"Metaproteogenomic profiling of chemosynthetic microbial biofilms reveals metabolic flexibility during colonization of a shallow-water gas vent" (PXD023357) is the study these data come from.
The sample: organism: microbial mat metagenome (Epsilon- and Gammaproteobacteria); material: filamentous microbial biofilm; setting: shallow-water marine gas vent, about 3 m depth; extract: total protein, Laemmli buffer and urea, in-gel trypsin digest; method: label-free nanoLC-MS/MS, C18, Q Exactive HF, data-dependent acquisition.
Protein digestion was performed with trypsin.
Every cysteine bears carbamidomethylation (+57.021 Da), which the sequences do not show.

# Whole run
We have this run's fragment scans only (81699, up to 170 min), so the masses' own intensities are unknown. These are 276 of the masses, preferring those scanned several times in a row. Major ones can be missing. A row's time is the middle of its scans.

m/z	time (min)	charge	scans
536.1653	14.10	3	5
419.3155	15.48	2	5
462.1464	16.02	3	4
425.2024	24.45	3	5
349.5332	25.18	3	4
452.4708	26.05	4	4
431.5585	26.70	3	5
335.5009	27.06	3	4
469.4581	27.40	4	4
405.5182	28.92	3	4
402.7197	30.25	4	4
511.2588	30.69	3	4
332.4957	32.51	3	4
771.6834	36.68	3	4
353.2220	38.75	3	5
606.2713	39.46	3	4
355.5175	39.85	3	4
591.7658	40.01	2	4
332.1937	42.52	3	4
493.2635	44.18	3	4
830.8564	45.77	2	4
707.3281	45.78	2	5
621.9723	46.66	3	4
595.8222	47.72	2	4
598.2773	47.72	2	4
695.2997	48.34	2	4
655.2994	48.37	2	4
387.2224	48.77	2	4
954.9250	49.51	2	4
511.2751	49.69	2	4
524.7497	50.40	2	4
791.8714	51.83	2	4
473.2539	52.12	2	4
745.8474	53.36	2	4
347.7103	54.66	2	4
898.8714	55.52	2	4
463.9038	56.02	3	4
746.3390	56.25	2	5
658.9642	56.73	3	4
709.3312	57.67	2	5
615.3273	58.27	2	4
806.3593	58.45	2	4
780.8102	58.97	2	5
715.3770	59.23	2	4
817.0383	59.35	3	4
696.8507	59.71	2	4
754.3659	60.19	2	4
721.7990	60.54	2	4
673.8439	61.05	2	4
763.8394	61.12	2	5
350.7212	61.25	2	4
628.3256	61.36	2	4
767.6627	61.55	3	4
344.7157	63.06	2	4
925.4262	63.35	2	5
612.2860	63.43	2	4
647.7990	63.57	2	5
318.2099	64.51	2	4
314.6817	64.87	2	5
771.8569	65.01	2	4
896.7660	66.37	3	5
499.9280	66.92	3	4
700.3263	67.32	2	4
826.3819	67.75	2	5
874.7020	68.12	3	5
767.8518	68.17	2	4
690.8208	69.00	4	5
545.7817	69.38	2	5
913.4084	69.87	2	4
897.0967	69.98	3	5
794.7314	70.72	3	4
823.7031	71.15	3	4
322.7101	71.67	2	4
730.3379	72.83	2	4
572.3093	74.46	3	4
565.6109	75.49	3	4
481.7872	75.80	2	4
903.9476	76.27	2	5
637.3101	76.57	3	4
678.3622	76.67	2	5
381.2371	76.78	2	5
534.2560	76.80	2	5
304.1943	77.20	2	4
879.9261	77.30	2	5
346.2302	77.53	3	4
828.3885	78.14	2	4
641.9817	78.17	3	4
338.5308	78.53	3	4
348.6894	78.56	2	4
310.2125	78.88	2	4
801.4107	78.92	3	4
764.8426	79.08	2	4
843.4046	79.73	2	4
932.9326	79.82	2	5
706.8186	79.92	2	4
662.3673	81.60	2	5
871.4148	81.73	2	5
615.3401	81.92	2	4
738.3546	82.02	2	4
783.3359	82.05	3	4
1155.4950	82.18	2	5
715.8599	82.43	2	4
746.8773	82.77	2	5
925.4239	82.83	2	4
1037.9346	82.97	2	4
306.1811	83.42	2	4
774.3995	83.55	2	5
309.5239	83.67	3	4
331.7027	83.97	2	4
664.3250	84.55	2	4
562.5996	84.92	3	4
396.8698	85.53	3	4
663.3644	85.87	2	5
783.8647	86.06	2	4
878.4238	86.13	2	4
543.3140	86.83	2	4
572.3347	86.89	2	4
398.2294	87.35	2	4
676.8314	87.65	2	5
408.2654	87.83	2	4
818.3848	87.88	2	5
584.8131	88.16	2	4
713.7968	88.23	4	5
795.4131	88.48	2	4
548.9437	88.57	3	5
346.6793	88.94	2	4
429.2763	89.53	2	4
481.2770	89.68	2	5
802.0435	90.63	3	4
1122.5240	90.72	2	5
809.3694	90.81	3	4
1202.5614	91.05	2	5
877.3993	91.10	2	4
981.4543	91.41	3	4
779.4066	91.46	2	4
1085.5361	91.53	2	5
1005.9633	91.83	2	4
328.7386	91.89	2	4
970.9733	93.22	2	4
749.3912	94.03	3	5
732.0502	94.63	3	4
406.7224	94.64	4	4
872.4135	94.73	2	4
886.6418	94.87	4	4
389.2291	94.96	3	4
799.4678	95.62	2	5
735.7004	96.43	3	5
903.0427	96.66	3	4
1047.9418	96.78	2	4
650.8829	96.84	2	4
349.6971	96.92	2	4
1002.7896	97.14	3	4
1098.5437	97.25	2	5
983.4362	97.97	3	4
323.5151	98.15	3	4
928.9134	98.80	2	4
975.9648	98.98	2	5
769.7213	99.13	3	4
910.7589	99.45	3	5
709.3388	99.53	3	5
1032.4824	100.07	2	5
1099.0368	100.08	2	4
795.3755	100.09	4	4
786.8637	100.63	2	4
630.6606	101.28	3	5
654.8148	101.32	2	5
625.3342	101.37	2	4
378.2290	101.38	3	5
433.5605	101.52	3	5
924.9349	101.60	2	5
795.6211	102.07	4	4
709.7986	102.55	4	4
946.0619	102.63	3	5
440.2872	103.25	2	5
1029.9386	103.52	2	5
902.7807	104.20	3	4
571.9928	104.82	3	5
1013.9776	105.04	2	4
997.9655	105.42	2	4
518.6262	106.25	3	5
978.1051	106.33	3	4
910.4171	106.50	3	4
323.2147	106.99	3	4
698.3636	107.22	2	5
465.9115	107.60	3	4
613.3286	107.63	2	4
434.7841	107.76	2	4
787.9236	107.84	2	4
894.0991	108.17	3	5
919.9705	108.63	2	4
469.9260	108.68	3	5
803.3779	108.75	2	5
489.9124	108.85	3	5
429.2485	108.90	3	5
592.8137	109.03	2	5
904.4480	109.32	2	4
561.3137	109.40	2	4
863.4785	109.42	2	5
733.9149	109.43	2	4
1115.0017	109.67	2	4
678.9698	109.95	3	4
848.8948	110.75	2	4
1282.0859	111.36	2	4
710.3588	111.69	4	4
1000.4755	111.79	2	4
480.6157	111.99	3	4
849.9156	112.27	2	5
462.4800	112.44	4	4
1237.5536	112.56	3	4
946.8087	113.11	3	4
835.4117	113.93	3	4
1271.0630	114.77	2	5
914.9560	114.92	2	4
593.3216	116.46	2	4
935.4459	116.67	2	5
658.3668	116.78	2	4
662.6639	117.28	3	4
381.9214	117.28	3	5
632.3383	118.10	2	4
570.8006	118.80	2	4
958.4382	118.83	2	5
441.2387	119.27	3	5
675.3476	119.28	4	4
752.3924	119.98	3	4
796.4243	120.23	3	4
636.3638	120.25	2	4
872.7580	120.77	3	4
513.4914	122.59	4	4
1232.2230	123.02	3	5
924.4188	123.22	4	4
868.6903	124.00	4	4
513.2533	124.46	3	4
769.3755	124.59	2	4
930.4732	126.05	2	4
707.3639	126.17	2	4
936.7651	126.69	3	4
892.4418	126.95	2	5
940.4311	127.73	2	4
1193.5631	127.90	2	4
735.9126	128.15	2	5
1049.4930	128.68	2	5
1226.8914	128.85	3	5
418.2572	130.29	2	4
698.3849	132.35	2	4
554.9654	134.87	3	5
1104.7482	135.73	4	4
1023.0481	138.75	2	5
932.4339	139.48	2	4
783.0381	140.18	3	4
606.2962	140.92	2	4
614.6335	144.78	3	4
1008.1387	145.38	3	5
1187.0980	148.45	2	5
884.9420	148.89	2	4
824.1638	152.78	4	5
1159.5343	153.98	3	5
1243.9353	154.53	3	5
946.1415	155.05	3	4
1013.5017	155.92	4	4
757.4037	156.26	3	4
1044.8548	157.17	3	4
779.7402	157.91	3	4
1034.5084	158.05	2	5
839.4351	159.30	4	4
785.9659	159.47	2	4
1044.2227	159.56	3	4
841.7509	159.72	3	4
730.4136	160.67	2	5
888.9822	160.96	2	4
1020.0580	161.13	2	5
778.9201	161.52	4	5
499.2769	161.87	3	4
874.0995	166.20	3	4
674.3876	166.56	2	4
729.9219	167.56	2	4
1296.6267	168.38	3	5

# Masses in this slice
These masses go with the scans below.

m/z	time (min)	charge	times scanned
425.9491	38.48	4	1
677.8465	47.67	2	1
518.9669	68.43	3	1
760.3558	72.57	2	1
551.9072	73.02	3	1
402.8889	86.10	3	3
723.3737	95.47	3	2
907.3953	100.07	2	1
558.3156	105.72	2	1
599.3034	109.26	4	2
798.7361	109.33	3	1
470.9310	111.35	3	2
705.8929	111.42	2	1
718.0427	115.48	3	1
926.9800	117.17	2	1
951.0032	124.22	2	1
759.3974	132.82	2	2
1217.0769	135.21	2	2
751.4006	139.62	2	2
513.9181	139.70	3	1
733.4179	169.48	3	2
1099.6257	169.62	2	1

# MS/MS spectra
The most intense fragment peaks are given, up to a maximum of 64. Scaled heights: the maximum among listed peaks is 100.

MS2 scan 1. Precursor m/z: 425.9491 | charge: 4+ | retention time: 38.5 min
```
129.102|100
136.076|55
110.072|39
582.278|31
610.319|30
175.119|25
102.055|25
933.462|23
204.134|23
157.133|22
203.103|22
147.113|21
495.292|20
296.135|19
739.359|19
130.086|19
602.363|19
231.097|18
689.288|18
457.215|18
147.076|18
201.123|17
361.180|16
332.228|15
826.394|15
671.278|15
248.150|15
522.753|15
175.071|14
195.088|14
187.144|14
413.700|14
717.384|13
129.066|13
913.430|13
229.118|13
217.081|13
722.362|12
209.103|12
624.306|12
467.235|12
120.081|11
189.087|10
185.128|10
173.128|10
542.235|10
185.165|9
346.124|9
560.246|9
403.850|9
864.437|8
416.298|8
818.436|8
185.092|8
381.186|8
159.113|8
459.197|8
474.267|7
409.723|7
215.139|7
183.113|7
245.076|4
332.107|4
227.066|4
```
Proposed peptide: TGHYTEVSSEDYKGK - high
Assigned peaks: imm. E (102.055); imm. H (110.072); y1-H2O+ (129.102); y1-NH3+ (130.086); imm. Y (136.076); internal-SS-CO (147.076); y1+ (147.113); internal-SS (175.071); internal-SE-CO (189.087); internal-GH (195.088); internal-EV-CO (201.123); internal-TE-CO (203.103); y2+ (204.134); internal-SE (217.081); internal-ED-H2O (227.066); internal-EV (229.118); internal-TE (231.097); internal-ED (245.076); y4++ (248.150); b3+ (296.135); internal-SED (332.107); y3+ (332.228); y6-H2O++ (361.180); y10+++ (381.186); y7++ (413.700); y8++ (457.215); b4+ (459.197); y4+ (495.292); b5-H2O+ (542.235); b5+ (560.246); y5+ (610.319); b6-H2O+ (671.278); b6+ (689.288); y6+ (739.359); y7+ (826.394); y8+ (913.430)

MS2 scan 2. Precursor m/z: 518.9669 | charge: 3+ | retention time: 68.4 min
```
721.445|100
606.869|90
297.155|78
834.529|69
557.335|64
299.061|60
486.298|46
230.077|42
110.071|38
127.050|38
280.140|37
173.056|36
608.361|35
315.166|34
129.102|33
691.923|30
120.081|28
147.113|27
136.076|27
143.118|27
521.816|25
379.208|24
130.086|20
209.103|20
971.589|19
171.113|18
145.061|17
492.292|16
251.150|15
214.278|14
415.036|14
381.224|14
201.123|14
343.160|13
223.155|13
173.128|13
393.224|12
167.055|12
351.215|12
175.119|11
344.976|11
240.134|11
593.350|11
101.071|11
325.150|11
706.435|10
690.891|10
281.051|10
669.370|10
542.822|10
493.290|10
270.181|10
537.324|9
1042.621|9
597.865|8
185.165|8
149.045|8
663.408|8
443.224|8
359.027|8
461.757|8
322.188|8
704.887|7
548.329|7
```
Proposed peptide: GDGLVAAHIIARPHK - high
Assigned peaks: imm. H (110.071); y1-H2O+ (129.102); y1-NH3+ (130.086); internal-GL-CO (143.118); a2+ (145.061); y1+ (147.113); internal-GL (171.113); b2+ (173.056); internal-AH (209.103); internal-HI-CO (223.155); b3+ (230.077); internal-HI (251.150); internal-GLV (270.181); internal-AAH (280.140); a4+ (315.166); internal-AHI (322.188); b4-H2O+ (325.150); b4+ (343.160); internal-VAAH (379.208); y3+ (381.224); internal-AAHI (393.224); y8++ (486.298); y9++ (521.816); y4+ (537.324); y10++ (557.335); y11++ (606.869); y5+ (608.361); y12++ (663.408); y13++ (691.923); b14++ (704.887); y6+ (721.445); y7+ (834.529); y8+ (971.589); y9+ (1042.621)

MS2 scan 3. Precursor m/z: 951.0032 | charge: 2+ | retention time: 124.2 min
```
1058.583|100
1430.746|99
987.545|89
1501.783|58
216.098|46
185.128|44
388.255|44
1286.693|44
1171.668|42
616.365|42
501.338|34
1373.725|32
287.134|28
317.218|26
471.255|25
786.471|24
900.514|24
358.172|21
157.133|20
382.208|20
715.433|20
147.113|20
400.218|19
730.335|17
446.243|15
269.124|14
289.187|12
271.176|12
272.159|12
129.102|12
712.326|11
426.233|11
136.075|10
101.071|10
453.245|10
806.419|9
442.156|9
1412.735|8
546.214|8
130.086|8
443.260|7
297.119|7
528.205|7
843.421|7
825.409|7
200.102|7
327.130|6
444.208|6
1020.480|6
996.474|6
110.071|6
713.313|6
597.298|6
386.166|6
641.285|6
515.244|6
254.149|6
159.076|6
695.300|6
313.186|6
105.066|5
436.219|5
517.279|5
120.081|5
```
Proposed peptide: no reliable match

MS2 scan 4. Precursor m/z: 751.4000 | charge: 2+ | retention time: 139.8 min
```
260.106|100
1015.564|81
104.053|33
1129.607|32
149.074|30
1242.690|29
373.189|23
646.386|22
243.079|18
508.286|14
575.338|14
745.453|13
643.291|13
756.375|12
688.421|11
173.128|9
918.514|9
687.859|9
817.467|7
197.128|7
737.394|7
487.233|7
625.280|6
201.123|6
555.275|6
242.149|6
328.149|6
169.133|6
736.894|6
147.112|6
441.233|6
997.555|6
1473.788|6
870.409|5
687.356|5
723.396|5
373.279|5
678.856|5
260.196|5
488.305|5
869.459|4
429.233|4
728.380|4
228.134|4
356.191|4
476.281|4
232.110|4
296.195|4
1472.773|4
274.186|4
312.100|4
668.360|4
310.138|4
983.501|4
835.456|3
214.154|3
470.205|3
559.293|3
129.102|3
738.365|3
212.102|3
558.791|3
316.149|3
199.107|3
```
Proposed peptide: MQLNPTEISDLIK - high
Assigned peaks: imm. M (104.053); y1-H2O+ (129.102); y1+ (147.112); internal-IS-CO (173.128); internal-PT (199.107); internal-IS (201.123); internal-NP (212.102); internal-QL-CO (214.154); internal-LN (228.134); a2+ (232.110); internal-QL (242.149); b2-NH3+ (243.079); b2+ (260.106); y2+ (260.196); internal-PTE-H2O (310.138); internal-ISD (316.149); internal-PTE (328.149); internal-QLN (356.191); b3+ (373.189); y3+ (373.279); internal-ISDL (429.233); internal-PTEI (441.233); b4-NH3+ (470.205); b4+ (487.233); y4+ (488.305); y9++ (508.286); y5+ (575.338); internal-PTEISD (643.291); y6+ (688.421); y7+ (817.467); y8+ (918.514); y9-H2O+ (997.555); y9+ (1015.564); y10+ (1129.607); y11+ (1242.690)

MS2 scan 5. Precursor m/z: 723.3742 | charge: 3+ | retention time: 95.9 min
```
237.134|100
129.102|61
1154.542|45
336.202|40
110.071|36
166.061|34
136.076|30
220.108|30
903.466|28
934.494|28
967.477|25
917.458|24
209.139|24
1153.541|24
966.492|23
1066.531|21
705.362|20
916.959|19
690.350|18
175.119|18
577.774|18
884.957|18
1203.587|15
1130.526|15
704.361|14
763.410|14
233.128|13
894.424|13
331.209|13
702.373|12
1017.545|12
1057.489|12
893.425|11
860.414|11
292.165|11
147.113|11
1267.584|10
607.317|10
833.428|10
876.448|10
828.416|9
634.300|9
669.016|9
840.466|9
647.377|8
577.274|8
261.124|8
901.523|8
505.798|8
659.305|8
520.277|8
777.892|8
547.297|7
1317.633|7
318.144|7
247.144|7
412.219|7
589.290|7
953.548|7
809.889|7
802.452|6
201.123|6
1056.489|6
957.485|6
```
Proposed peptide: VHVLTHTLHYGM[Oxidation]GVFEGVR - high
Assigned peaks: imm. H (110.071); imm. Y (136.076); y1+ (175.119); a2+ (209.139); b2+ (237.134); y3+ (331.209); b3+ (336.202); y5+ (607.317); y11++ (634.300); y18+++ (690.350); y7+ (763.410); y14-CH4SO++ (777.892); y14++ (809.889); y15-CH4SO++ (828.416); y15++ (860.414); y16-CH4SO++ (884.957); y8-NH3+ (893.425); y8-NH3+ iso1 (894.424); b8+ (901.523); y9-CH4SO+ (903.466); y16++ (916.959); y16++ iso1 (917.458); y17-CH4SO++ (934.494); y17-H2O++ (957.485); y17++ (966.492); y9+ (967.477); y10-CH4SO+ (1066.531); y10+ (1130.526); y11-CH4SO+ (1203.587); y11+ (1267.584)

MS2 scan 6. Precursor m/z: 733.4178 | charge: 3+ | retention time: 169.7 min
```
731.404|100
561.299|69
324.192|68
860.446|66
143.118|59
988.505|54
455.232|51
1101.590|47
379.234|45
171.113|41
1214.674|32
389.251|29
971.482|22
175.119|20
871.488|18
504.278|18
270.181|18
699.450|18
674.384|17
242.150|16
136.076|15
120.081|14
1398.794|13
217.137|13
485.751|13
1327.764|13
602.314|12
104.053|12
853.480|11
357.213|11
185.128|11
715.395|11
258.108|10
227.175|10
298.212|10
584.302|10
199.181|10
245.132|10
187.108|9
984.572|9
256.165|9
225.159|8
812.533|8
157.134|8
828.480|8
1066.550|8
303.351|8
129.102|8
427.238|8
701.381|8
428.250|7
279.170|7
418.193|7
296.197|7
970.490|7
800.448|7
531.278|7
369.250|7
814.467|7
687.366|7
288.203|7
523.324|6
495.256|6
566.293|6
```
Proposed peptide: GIVASTAALSILLQEGIGDTIR - high
Assigned peaks: a2+ (143.118); internal-AL-CO (157.134); b2+ (171.113); y1+ (175.119); internal-AL (185.128); internal-IL-CO (199.181); internal-IL (227.175); internal-LQ (242.150); internal-AAL (256.165); internal-QE (258.108); b3+ (270.181); y2+ (288.203); internal-TAAL (357.213); y3+ (389.251); b5+ (428.250); y9-H2O++ (485.751); y4+ (504.278); y5+ (561.299); y6+ (674.384); y7+ (731.404); b10-H2O+ (853.480); y8+ (860.446); b10+ (871.488); y9-H2O+ (970.490); y9-NH3+ (971.482); b11+ (984.572); y9+ (988.505); y10+ (1101.590); y11+ (1214.674); y12+ (1327.764)

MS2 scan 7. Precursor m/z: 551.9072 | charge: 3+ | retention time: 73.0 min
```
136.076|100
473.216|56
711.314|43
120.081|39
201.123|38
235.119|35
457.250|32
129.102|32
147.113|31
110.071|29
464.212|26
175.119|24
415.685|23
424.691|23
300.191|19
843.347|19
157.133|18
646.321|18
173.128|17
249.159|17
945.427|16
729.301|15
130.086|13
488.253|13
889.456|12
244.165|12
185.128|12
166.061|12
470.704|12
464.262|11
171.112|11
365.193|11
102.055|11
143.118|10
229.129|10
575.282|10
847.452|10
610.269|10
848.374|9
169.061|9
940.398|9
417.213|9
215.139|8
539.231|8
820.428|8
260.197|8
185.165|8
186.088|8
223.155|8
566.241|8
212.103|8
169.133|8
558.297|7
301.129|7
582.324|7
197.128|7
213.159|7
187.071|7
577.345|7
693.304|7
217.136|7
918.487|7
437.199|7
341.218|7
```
Proposed peptide: EGYIMDPHTATCMK - high
Assigned peaks: a1+ (102.055); imm. H (110.071); y1-H2O+ (129.102); y1-NH3+ (130.086); imm. Y (136.076); y1+ (147.113); b2-H2O+ (169.061); b2+ (187.071); internal-PH (235.119); y7-H2O++ (415.685); y7++ (424.691); y8-H2O++ (464.212); y8++ (473.216); y4+ (539.231); y5+ (610.269); y6-H2O+ (693.304); y6+ (711.314); y7+ (848.374); y8+ (945.427)
Further peaks fit a co-eluting peptide: YPNYEMMR/2 at m/z 552.24, with y1+ (175.119); y3+ (437.199); y4+ (566.241); y5+ (729.301); y6+ (843.347); y7+ (940.398)

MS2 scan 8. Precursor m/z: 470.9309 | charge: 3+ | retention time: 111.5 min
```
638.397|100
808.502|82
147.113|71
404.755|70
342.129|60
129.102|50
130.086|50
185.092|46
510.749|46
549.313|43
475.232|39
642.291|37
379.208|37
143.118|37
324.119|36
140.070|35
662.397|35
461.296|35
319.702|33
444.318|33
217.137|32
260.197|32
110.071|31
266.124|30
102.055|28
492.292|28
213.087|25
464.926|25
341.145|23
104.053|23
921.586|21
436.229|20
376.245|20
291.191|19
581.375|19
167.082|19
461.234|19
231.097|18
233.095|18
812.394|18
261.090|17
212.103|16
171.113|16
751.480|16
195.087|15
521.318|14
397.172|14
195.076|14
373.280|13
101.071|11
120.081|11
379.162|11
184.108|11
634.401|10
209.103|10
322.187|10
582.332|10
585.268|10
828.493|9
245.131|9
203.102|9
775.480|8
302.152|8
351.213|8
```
Proposed peptide: QTEMLGLGHAILK - high
Assigned peaks: a1+ (101.071); imm. E (102.055); imm. M (104.053); imm. H (110.071); y1-H2O+ (129.102); y1-NH3+ (130.086); internal-LG-CO (143.118); y1+ (147.113); internal-LG (171.113); internal-GH (195.087); internal-TE-CO (203.102); internal-HA (209.103); b2-H2O+ (212.103); b2-NH3+ (213.087); internal-ML-CO (217.137); internal-TE (231.097); internal-EM-CO (233.095); internal-ML (245.131); y2+ (260.197); internal-EM (261.090); internal-GHA (266.124); y5++ (291.191); internal-MLG (302.152); y6++ (319.702); internal-HAI (322.187); b3-H2O+ (341.145); b3-NH3+ (342.129); y3+ (373.280); y7++ (376.245); internal-LGHA (379.208); y8++ (404.755); y4+ (444.318); y9++ (461.296); parent-H2O+++ (464.926); b9-H2O++ (475.232); b10-H2O++ (510.749); y5+ (581.375); y11-H2O++ (582.332); b5-H2O+ (585.268); y6+ (638.397); b6-H2O+ (642.291); y7+ (751.480); y8+ (808.502); b8-H2O+ (812.394); y9+ (921.586)

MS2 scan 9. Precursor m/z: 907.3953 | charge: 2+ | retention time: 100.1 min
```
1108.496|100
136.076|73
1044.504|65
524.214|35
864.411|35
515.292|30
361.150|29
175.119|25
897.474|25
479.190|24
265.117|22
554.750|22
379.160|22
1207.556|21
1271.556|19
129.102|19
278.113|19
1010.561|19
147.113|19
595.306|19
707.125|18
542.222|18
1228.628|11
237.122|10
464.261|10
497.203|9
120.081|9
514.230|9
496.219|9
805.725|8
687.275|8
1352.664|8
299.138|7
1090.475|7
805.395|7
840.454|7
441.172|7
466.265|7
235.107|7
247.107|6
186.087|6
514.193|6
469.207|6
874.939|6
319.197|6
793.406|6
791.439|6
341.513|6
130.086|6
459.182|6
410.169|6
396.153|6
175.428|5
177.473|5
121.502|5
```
Proposed peptide: GGYTYYPM[Oxidation]GPDEFTAK isolated at M+1 - high
Assigned peaks: imm. F (120.081); y1-H2O+ (129.102); y1-NH3+ (130.086); imm. Y (136.076); y1+ (147.113); internal-YT-CO (237.122); internal-YT-H2O (247.107); internal-YT (265.117); b3+ (278.113); y3+ (319.197); b4-H2O+ (361.150); b4+ (379.160); y4+ (466.265); internal-PM[Oxidation]GPD (514.193); a5+ (514.230); b5-H2O+ (524.214); b5+ (542.222); y10++ (554.750); y5+ (595.306); b6-H2O+ (687.275); y8+ (864.411); y10-CH4SO+ (1044.504); y10-H2O+ (1090.475); y10+ (1108.496); y11-CH4SO+ (1207.556); y11+ (1271.556)

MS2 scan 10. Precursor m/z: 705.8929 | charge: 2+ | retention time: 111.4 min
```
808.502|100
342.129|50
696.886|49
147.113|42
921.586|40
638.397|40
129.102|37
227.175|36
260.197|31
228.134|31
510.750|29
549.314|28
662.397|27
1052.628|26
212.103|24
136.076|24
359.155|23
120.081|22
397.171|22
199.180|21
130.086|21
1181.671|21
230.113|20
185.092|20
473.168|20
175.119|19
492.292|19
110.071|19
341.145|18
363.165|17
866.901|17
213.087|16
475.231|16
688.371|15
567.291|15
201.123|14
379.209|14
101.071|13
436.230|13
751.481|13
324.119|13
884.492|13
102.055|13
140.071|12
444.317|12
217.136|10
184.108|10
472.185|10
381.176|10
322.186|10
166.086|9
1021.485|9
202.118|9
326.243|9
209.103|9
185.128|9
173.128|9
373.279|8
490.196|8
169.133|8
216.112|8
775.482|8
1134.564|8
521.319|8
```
The same neutral mass as scan 8, in a different charge state and at about the same time. The peaks in common include scan 8's y1+, y2+, y3+, y4+, y6+, y7+, y8+ and y9+.
Proposed peptide: QTEMLGLGHAILK - high
Assigned peaks: a1+ (101.071); imm. E (102.055); imm. H (110.071); y1-H2O+ (129.102); y1-NH3+ (130.086); y1+ (147.113); internal-AI (185.128); internal-IL-CO (199.180); a2+ (202.118); internal-HA (209.103); b2-H2O+ (212.103); b2-NH3+ (213.087); internal-IL (227.175); internal-GLG (228.134); b2+ (230.113); y2+ (260.197); internal-HAI (322.186); b3-H2O+ (341.145); b3-NH3+ (342.129); b3+ (359.155); y3+ (373.279); internal-LGHA (379.209); y4+ (444.317); b4-H2O+ (472.185); b4-NH3+ (473.168); b9-H2O++ (475.231); b4+ (490.196); b10-H2O++ (510.750); b11-H2O++ (567.291); y6+ (638.397); parent-H2O++ (696.886); y7+ (751.481); y8+ (808.502); y9+ (921.586); b10-NH3+ (1021.485); y10+ (1052.628); b11-NH3+ (1134.564); y11+ (1181.671)

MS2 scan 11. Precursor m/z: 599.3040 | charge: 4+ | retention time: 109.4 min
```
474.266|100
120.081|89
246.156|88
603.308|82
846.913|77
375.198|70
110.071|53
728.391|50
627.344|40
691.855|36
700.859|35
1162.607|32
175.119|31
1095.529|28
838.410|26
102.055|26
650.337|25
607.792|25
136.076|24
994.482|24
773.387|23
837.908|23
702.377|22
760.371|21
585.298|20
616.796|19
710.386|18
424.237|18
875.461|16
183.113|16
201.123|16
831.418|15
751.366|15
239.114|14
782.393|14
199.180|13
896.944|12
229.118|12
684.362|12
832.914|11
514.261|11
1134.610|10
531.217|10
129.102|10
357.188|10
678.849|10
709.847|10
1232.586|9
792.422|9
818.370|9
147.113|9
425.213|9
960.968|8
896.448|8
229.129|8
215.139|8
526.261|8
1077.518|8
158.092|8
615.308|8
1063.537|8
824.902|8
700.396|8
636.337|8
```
Proposed peptide: ILREDTFTSVHTYEVEVEAR - high
Assigned peaks: imm. E (102.055); imm. H (110.071); imm. F (120.081); imm. Y (136.076); y1-NH3+ (158.092); y1+ (175.119); a2+ (199.180); internal-EV-CO (201.123); internal-EV (229.118); y2-NH3+ (229.129); internal-HT (239.114); y2+ (246.156); y3-H2O+ (357.188); y3+ (375.198); internal-TSVH (425.213); y4+ (474.266); internal-LRED (514.261); internal-HTYE (531.217); y5-H2O+ (585.298); y5+ (603.308); y10-H2O++ (607.792); y10++ (616.796); b5+ (627.344); b11++ (650.337); y6-H2O+ (684.362); b12-H2O++ (691.855); a6+ (700.396); b12++ (700.859); y6+ (702.377); y12++ (709.847); b6-H2O+ (710.386); b6+ (728.391); y13-H2O++ (751.366); y13++ (760.371); b13-H2O++ (773.387); b13++ (782.393); y14-H2O++ (824.902); y7+ (831.418); b14-H2O++ (837.908); b14-H2O++ iso1 (838.410); b14++ (846.913); b7+ (875.461); b15++ (896.448); b15++ iso1 (896.944); b16++ (960.968); y8+ (994.482); b9+ (1063.537); y9-H2O+ (1077.518); y9+ (1095.529); a10+ (1134.610); b10+ (1162.607); y10+ (1232.586)

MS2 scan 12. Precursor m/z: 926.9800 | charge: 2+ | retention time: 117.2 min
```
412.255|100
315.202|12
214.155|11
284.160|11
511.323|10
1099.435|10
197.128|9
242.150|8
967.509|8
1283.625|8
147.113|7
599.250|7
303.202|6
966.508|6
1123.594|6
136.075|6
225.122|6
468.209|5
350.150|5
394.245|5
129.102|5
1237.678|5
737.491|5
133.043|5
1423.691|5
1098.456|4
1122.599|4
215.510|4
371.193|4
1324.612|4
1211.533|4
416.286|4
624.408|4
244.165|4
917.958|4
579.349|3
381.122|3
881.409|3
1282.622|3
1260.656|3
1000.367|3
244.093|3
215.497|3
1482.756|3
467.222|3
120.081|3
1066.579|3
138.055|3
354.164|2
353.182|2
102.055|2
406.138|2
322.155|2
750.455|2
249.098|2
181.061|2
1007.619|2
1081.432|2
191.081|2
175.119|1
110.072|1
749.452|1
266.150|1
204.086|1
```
Proposed peptide: not identified

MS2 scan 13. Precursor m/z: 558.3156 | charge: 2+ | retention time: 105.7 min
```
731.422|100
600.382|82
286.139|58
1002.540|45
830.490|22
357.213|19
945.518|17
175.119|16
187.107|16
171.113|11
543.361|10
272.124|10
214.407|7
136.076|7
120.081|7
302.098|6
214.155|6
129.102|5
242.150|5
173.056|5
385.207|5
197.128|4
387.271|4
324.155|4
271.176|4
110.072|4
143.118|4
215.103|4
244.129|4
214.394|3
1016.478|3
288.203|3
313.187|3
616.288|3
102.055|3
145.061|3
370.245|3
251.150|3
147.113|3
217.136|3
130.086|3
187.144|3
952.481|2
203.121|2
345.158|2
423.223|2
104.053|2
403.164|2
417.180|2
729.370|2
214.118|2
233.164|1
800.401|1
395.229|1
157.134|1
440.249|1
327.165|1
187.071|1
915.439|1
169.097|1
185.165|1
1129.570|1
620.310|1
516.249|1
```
Proposed peptide: LGDVMGGVVIR - high
Assigned peaks: imm. M (104.053); a2+ (143.118); internal-GD-CO (145.061); b2+ (171.113); internal-GD (173.056); y1+ (175.119); internal-DV-CO (187.107); internal-GGV (214.118); internal-DV (215.103); y2-NH3+ (271.176); internal-GDV (272.124); b3+ (286.139); y2+ (288.203); internal-GGVV (313.187); internal-VMGG (345.158); a4+ (357.213); y3-NH3+ (370.245); b4+ (385.207); y3+ (387.271); internal-GDVM (403.164); b5+ (516.249); y5+ (543.361); y6+ (600.382); y7+ (731.422); y8+ (830.490); y9+ (945.518); y10+ (1002.540)

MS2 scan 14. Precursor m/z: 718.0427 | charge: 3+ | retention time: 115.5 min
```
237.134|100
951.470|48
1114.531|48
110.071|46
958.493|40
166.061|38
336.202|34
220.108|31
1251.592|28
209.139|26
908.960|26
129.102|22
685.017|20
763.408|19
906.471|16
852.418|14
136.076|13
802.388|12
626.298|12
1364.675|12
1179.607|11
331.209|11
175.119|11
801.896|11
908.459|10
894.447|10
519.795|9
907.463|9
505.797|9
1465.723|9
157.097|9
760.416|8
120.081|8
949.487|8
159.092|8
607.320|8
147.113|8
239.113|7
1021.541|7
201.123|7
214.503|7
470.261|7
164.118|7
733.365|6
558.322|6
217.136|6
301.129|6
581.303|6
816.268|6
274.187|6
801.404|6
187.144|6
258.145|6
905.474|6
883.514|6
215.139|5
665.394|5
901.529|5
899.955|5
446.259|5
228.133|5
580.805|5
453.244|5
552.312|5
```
Compared with scan 5, this peptide measures about 15.99 Da lighter. Shared peaks include that scan's b2+, b3+, b8+, y1+, y3+, y5+ and y7+. Shifted by that mass, divided by the ion's charge: that scan's y9+ to 951.470, y10+ to 1114.531, y11+ to 1251.592, y11++ to 626.298, y14++ to 801.896.
Proposed peptide: VHVLTHTLHYGMGVFEGVR - high
Assigned peaks: imm. H (110.071); imm. F (120.081); internal-GV-CO (129.102); imm. Y (136.076); internal-GV (157.097); y1+ (175.119); internal-LT-CO (187.144); a2+ (209.139); internal-LT (215.139); b2+ (237.134); internal-TH (239.113); y2+ (274.187); internal-HY (301.129); y3+ (331.209); b3+ (336.202); internal-LTHT (453.244); b9++ (519.795); y5+ (607.320); y11++ (626.298); y18+++ (685.017); y13++ (733.365); y7+ (763.408); y14++ (801.896); y15++ (852.418); b8-H2O+ (883.514); y8+ (894.447); y16-H2O++ (899.955); b8+ (901.529); y16++ (908.960); y17-H2O++ (949.487); y9+ (951.470); y17++ (958.493); y10+ (1114.531); y11+ (1251.592); y12+ (1364.675); y13+ (1465.723)

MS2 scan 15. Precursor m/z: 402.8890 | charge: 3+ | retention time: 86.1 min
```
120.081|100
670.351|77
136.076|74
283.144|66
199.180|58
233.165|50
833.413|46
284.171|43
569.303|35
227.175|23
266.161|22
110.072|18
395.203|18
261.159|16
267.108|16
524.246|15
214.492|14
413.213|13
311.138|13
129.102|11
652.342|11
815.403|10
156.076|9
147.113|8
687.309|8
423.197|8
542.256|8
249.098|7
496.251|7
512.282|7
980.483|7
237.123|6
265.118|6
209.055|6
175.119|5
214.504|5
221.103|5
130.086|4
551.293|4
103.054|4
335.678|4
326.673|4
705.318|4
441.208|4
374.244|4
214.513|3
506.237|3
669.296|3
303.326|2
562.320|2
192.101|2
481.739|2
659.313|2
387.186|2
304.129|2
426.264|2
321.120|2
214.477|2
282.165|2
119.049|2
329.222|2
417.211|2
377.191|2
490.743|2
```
Proposed peptide: ILFYTGVEHK - high
Assigned peaks: imm. H (110.072); imm. F (120.081); y1-H2O+ (129.102); y1-NH3+ (130.086); imm. Y (136.076); y1+ (147.113); a2+ (199.180); b2+ (227.175); internal-LF-CO (233.165); internal-YT-CO (237.123); internal-EH-H2O (249.098); internal-LF (261.159); internal-YT (265.118); y2-H2O+ (266.161); internal-EH (267.108); internal-FY-CO (283.144); y2+ (284.171); internal-FY (311.138); y6-H2O++ (326.673); y6++ (335.678); b3+ (374.244); internal-TGVE (387.186); y3-H2O+ (395.203); y3+ (413.213); y7++ (417.211); internal-GVEH (423.197); y8-H2O++ (481.739); y8++ (490.743); y4+ (512.282); y5-H2O+ (551.293); y5+ (569.303); y6-H2O+ (652.342); y6+ (670.351); y7-H2O+ (815.403); y7+ (833.413); y8+ (980.483)

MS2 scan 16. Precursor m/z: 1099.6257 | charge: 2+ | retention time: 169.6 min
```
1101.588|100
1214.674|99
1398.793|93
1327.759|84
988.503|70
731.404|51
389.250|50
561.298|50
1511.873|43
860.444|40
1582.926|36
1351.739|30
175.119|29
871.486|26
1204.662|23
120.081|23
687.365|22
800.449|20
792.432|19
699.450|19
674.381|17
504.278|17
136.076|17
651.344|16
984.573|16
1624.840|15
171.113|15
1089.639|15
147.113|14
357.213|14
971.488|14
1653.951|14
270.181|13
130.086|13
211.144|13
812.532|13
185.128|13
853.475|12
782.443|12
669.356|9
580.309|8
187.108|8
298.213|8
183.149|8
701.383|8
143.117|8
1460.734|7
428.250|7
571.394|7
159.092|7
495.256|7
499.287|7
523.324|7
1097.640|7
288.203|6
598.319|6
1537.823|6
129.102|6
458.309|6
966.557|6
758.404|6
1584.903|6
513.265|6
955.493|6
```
Same neutral mass as scan 6, in a different charge state and at about the same time. The peaks in common include that scan's y5+, y6+, y7+, y8+, y9+, y10+, y11+ and y12+.
Proposed peptide: GIVASTAALSILLQEGIGDTIR - fairly high
Assigned peaks: a2+ (143.117); b2+ (171.113); y1+ (175.119); b3+ (270.181); y2+ (288.203); internal-TAAL (357.213); y3+ (389.250); b5+ (428.250); y4+ (504.278); y5+ (561.298); y6+ (674.381); y7+ (731.404); b10-H2O+ (853.475); y8+ (860.444); b10+ (871.486); b11-H2O+ (966.557); b11+ (984.573); y9+ (988.503); y10+ (1101.588); y11+ (1214.674); y12+ (1327.759)
Further peaks fit a co-eluting peptide: ALIYDSWFDNYLGALALVR/2 at m/z 1100.58, with b2+ (185.128); b3+ (298.213); y4+ (458.309); y5+ (571.394); y7+ (699.450); y8+ (812.532); y10+ (1089.639); y11+ (1204.662); y12+ (1351.739); y13+ (1537.823); y14+ (1624.840)

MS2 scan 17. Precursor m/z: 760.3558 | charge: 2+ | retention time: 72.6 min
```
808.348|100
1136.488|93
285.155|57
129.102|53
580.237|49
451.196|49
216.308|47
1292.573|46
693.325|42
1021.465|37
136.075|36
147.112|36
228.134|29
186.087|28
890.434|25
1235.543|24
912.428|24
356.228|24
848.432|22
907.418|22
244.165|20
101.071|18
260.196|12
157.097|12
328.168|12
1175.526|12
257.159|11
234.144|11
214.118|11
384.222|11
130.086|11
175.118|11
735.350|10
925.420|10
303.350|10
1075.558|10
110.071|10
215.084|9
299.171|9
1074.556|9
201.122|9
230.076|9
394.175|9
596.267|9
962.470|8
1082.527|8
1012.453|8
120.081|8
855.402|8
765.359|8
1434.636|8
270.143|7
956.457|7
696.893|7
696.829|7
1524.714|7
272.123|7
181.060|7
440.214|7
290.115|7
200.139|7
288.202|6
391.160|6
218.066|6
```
Proposed peptide: AGVGVDNVDIEGCSK - high
Assigned peaks: a2+ (101.071); y1-H2O+ (129.102); y1-NH3+ (130.086); y1+ (147.112); internal-GV (157.097); a3+ (200.139); internal-NV (214.118); b3+ (228.134); internal-DN (230.076); y2+ (234.144); a4+ (257.159); internal-GVD (272.123); b4+ (285.155); a5+ (356.228); b5+ (384.222); y3+ (394.175); y4+ (451.196); y5+ (580.237); b7-NH3+ (596.267); y6+ (693.325); y7+ (808.348); y8+ (907.418); y9+ (1021.465); y10+ (1136.488); y11+ (1235.543); y12+ (1292.573)

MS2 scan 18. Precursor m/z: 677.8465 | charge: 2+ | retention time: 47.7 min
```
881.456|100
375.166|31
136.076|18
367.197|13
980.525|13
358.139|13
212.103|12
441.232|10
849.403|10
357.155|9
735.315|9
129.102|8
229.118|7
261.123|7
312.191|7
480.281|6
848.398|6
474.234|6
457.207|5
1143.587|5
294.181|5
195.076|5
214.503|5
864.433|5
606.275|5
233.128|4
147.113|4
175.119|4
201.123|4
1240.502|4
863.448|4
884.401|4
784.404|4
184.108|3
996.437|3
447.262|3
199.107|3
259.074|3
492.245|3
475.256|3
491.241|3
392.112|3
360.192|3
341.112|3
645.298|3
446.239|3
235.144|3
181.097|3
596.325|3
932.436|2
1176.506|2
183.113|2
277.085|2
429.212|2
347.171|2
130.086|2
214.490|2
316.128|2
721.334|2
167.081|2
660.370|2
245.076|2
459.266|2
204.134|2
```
Proposed peptide: NPYVPTSHANVR - high
Assigned peaks: imm. Y (136.076); y1+ (175.119); internal-PT-H2O (181.097); a2+ (184.108); b2-NH3+ (195.076); internal-PT (199.107); b2+ (212.103); internal-PY-CO (233.128); internal-PY (261.123); a3+ (347.171); b3-H2O+ (357.155); b3-NH3+ (358.139); internal-PYV (360.192); b3+ (375.166); y8++ (441.232); a4+ (446.239); b4-NH3+ (457.207); y4+ (459.266); b4+ (474.234); y5+ (596.325); y7+ (784.404); y8-H2O+ (863.448); y8-NH3+ (864.433); y8+ (881.456); y9+ (980.525); y10+ (1143.587)

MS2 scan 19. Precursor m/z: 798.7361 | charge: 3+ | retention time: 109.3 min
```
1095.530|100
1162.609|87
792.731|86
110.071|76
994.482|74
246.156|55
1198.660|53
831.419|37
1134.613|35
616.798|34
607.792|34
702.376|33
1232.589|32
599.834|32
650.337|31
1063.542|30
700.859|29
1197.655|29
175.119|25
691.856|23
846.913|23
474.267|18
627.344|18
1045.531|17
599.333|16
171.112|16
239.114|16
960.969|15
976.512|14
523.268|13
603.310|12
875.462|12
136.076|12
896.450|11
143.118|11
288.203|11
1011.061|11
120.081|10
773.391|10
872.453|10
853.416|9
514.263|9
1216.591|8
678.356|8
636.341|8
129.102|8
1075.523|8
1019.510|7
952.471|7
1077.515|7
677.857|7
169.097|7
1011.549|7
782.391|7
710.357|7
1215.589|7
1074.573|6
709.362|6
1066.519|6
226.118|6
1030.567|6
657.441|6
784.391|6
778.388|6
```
The same neutral mass as scan 11, in a different charge state and at about the same time. Recurring here: that scan's y4+, y5+, y6+, y7+, y8+, y9+, y10+ and y10++.
Proposed peptide: ILREDTFTSVHTYEVEVEAR - high
Assigned peaks: imm. H (110.071); imm. F (120.081); imm. Y (136.076); y1+ (175.119); internal-HT (239.114); y2+ (246.156); y4+ (474.267); internal-LRED (514.263); b9-H2O++ (523.268); y5+ (603.310); y10-H2O++ (607.792); y10++ (616.798); b5+ (627.344); b11++ (650.337); b12-H2O++ (691.856); b12++ (700.859); y6+ (702.376); b13-H2O++ (773.391); b13++ (782.391); parent-H2O+++ (792.731); y7+ (831.419); b14++ (846.913); b7+ (875.462); b15++ (896.450); b16++ (960.969); b8+ (976.512); y8+ (994.482); b9-H2O+ (1045.531); b9+ (1063.542); b18-NH3++ (1066.519); y9-H2O+ (1077.515); y9+ (1095.530); a10+ (1134.613); b10+ (1162.609); y10+ (1232.589)

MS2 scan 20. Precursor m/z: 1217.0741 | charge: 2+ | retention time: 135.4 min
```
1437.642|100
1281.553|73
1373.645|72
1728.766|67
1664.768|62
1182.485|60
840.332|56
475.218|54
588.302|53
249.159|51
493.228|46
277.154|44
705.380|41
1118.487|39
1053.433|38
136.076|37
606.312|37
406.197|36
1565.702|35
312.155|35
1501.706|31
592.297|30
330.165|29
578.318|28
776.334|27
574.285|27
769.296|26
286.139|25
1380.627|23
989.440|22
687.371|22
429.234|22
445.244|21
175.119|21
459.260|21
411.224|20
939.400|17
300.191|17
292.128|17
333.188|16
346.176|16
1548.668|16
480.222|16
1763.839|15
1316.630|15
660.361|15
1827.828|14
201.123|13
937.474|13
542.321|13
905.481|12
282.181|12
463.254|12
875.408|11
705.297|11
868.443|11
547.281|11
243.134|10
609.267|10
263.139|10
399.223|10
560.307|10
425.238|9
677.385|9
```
Proposed peptide: YIESLVFQGLVENNACEQAAR plus a sodium ion in place of a proton (+21.982 Da), site not determined - very low; or YLESLVFQGLVENNACEQAAR with a sodium ion in place of a proton (+21.982 Da); the site is not settled - very low
I/L variants: identical fragment masses.
Assigned peaks for the leading candidate: imm. Y (136.076); y1+ (175.119); a2+ (249.159); b2+ (277.154); internal-SLV-H2O (282.181); internal-SLV (300.191); internal-IES-H2O (312.155); internal-IES (330.165); b3+ (406.197); internal-ESLV (429.234); b4-H2O+ (475.218); b4+ (493.228); a5+ (578.318); b5-H2O+ (588.302); b5+ (606.312); a6+ (677.385); b6-H2O+ (687.371); b6+ (705.380); y15+ (1728.766); y16+ (1827.828)

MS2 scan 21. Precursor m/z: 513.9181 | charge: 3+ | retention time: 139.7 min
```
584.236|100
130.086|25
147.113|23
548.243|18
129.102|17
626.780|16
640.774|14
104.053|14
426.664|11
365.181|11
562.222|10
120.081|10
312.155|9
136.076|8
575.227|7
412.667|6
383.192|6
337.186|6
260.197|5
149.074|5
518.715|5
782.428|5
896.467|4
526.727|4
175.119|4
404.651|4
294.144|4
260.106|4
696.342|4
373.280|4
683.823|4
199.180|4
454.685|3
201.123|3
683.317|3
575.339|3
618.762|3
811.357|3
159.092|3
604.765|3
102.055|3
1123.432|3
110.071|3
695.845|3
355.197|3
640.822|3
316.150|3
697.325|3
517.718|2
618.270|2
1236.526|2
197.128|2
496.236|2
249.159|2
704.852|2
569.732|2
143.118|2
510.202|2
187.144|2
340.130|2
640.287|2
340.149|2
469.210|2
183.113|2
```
Against scan 4, this peptide measures about 37.95 Da heavier. Recurring here: scan 4's b2+, y1+, y2+, y3+ and y5+.
Proposed peptide: MQLNPTEISDLIK + a calcium ion in place of two protons (+37.947 Da) (site open) - fairly high
Assigned peaks: imm. M (104.053); y1-H2O+ (129.102); y1-NH3+ (130.086); y1+ (147.113); y3++ (187.144); b2+ (260.106); y2+ (260.197); internal-ISD (316.150); y3+ (373.280); y5+ (575.339); y11++ (640.822); y12-H2O++ (695.845); y12-NH3++ (696.342); y12++ (704.852)

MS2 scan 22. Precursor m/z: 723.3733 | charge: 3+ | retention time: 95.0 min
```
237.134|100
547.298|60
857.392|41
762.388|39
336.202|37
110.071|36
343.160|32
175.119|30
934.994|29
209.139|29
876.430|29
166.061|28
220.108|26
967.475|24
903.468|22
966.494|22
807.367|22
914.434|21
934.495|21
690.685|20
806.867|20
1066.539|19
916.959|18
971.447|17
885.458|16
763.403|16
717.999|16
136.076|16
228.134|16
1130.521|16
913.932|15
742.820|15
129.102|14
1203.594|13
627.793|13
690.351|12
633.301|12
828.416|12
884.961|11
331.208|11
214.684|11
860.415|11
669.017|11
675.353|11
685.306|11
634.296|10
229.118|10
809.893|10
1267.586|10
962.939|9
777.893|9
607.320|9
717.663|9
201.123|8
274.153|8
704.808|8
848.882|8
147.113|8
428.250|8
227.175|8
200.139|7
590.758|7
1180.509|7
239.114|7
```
The same precursor as scan 5. Recurring here: that scan's y10+, y11+, y11++, y14++, y15++, y16++, y17++ and y18+++.
Proposed peptide: VHVLTHTLHYGM[Oxidation]GVFEGVR - high
Assigned peaks: imm. H (110.071); imm. Y (136.076); y1+ (175.119); a2+ (209.139); b2+ (237.134); y3+ (331.208); b3+ (336.202); y5+ (607.320); y11++ (634.296); y18+++ (690.351); y18+++ iso1 (690.685); y7+ (763.403); y14-CH4SO++ (777.893); y14++ (809.893); y15-CH4SO++ (828.416); y15++ (860.415); y16-CH4SO++ (884.961); y16-CH4SO++ iso1 (885.458); y9-CH4SO+ (903.468); y16++ (916.959); y17-CH4SO++ (934.495); y17-CH4SO++ iso1 (934.994); y17++ (966.494); y10+ (1130.521); y11-CH4SO+ (1203.594); y11+ (1267.586)

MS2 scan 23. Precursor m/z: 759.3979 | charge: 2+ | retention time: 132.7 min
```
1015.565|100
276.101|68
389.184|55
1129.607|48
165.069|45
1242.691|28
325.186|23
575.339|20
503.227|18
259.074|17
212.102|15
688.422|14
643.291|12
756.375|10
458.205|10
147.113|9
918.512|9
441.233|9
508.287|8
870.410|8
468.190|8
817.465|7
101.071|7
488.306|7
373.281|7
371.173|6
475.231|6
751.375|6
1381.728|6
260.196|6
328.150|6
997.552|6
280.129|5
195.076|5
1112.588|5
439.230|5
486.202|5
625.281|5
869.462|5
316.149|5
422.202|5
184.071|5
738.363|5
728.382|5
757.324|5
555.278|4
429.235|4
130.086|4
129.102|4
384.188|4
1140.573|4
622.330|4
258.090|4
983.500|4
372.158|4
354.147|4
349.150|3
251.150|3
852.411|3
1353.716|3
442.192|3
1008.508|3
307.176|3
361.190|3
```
Against scan 4, this peptide measures about 16.00 Da heavier. Shared peaks include that scan's y5+, y6+, y7+, y8+, y9+, y9++, y10+ and y11+. Moved by the same mass: that scan's b2+ to 276.101, b3+ to 389.184, b4+ to 503.227.
Proposed peptide: M[Oxidation]QLNPTEISDLIK - high
Assigned peaks: imm. Q (101.071); y1-H2O+ (129.102); y1-NH3+ (130.086); y1+ (147.113); b2-CH4SO+ (212.102); b2-H2O+ (258.090); b2-NH3+ (259.074); y2+ (260.196); b2+ (276.101); internal-ISD (316.149); b3-CH4SO+ (325.186); internal-PTE (328.150); a3+ (361.190); b3-H2O+ (371.173); b3-NH3+ (372.158); y3+ (373.281); b3+ (389.184); internal-ISDL (429.235); b4-CH4SO+ (439.230); internal-PTEI (441.233); internal-NPTE (442.192); a4+ (475.231); b4-NH3+ (486.202); y4+ (488.306); b4+ (503.227); y9++ (508.287); y5+ (575.339); internal-PTEISD (643.291); y6+ (688.422); y7+ (817.465); y8+ (918.512); y9-H2O+ (997.552); y9+ (1015.565); y10-NH3+ (1112.588); y10+ (1129.607); y11+ (1242.691); y12-NH3+ (1353.716)

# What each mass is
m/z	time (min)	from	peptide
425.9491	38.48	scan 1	TGHYTEVSSEDYKGK
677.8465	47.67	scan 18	NPYVPTSHANVR
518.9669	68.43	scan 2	GDGLVAAHIIARPHK
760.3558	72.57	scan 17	AGVGVDNVDIEGCSK
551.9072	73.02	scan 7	EGYIMDPHTATCMK
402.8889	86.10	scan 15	ILFYTGVEHK
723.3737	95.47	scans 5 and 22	VHVLTHTLHYGM[Oxidation]GVFEGVR
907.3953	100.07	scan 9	GGYTYYPM[Oxidation]GPDEFTAK isolated at M+1
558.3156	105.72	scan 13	LGDVMGGVVIR
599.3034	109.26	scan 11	ILREDTFTSVHTYEVEVEAR
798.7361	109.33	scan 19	ILREDTFTSVHTYEVEVEAR
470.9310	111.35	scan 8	QTEMLGLGHAILK
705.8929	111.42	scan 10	QTEMLGLGHAILK
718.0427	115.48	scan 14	VHVLTHTLHYGMGVFEGVR
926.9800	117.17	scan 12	unknown
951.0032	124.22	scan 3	unknown
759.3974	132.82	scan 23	M[Oxidation]QLNPTEISDLIK
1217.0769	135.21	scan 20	YIESLVFQGLVENNACEQAAR with a sodium ion in place of a proton (+21.982 Da); the site is not settled (only a guess)
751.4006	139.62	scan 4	MQLNPTEISDLIK
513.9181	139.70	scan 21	MQLNPTEISDLIK with a calcium ion in place of two protons (+37.947 Da); the site is not settled
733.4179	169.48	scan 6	GIVASTAALSILLQEGIGDTIR
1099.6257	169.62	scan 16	GIVASTAALSILLQEGIGDTIR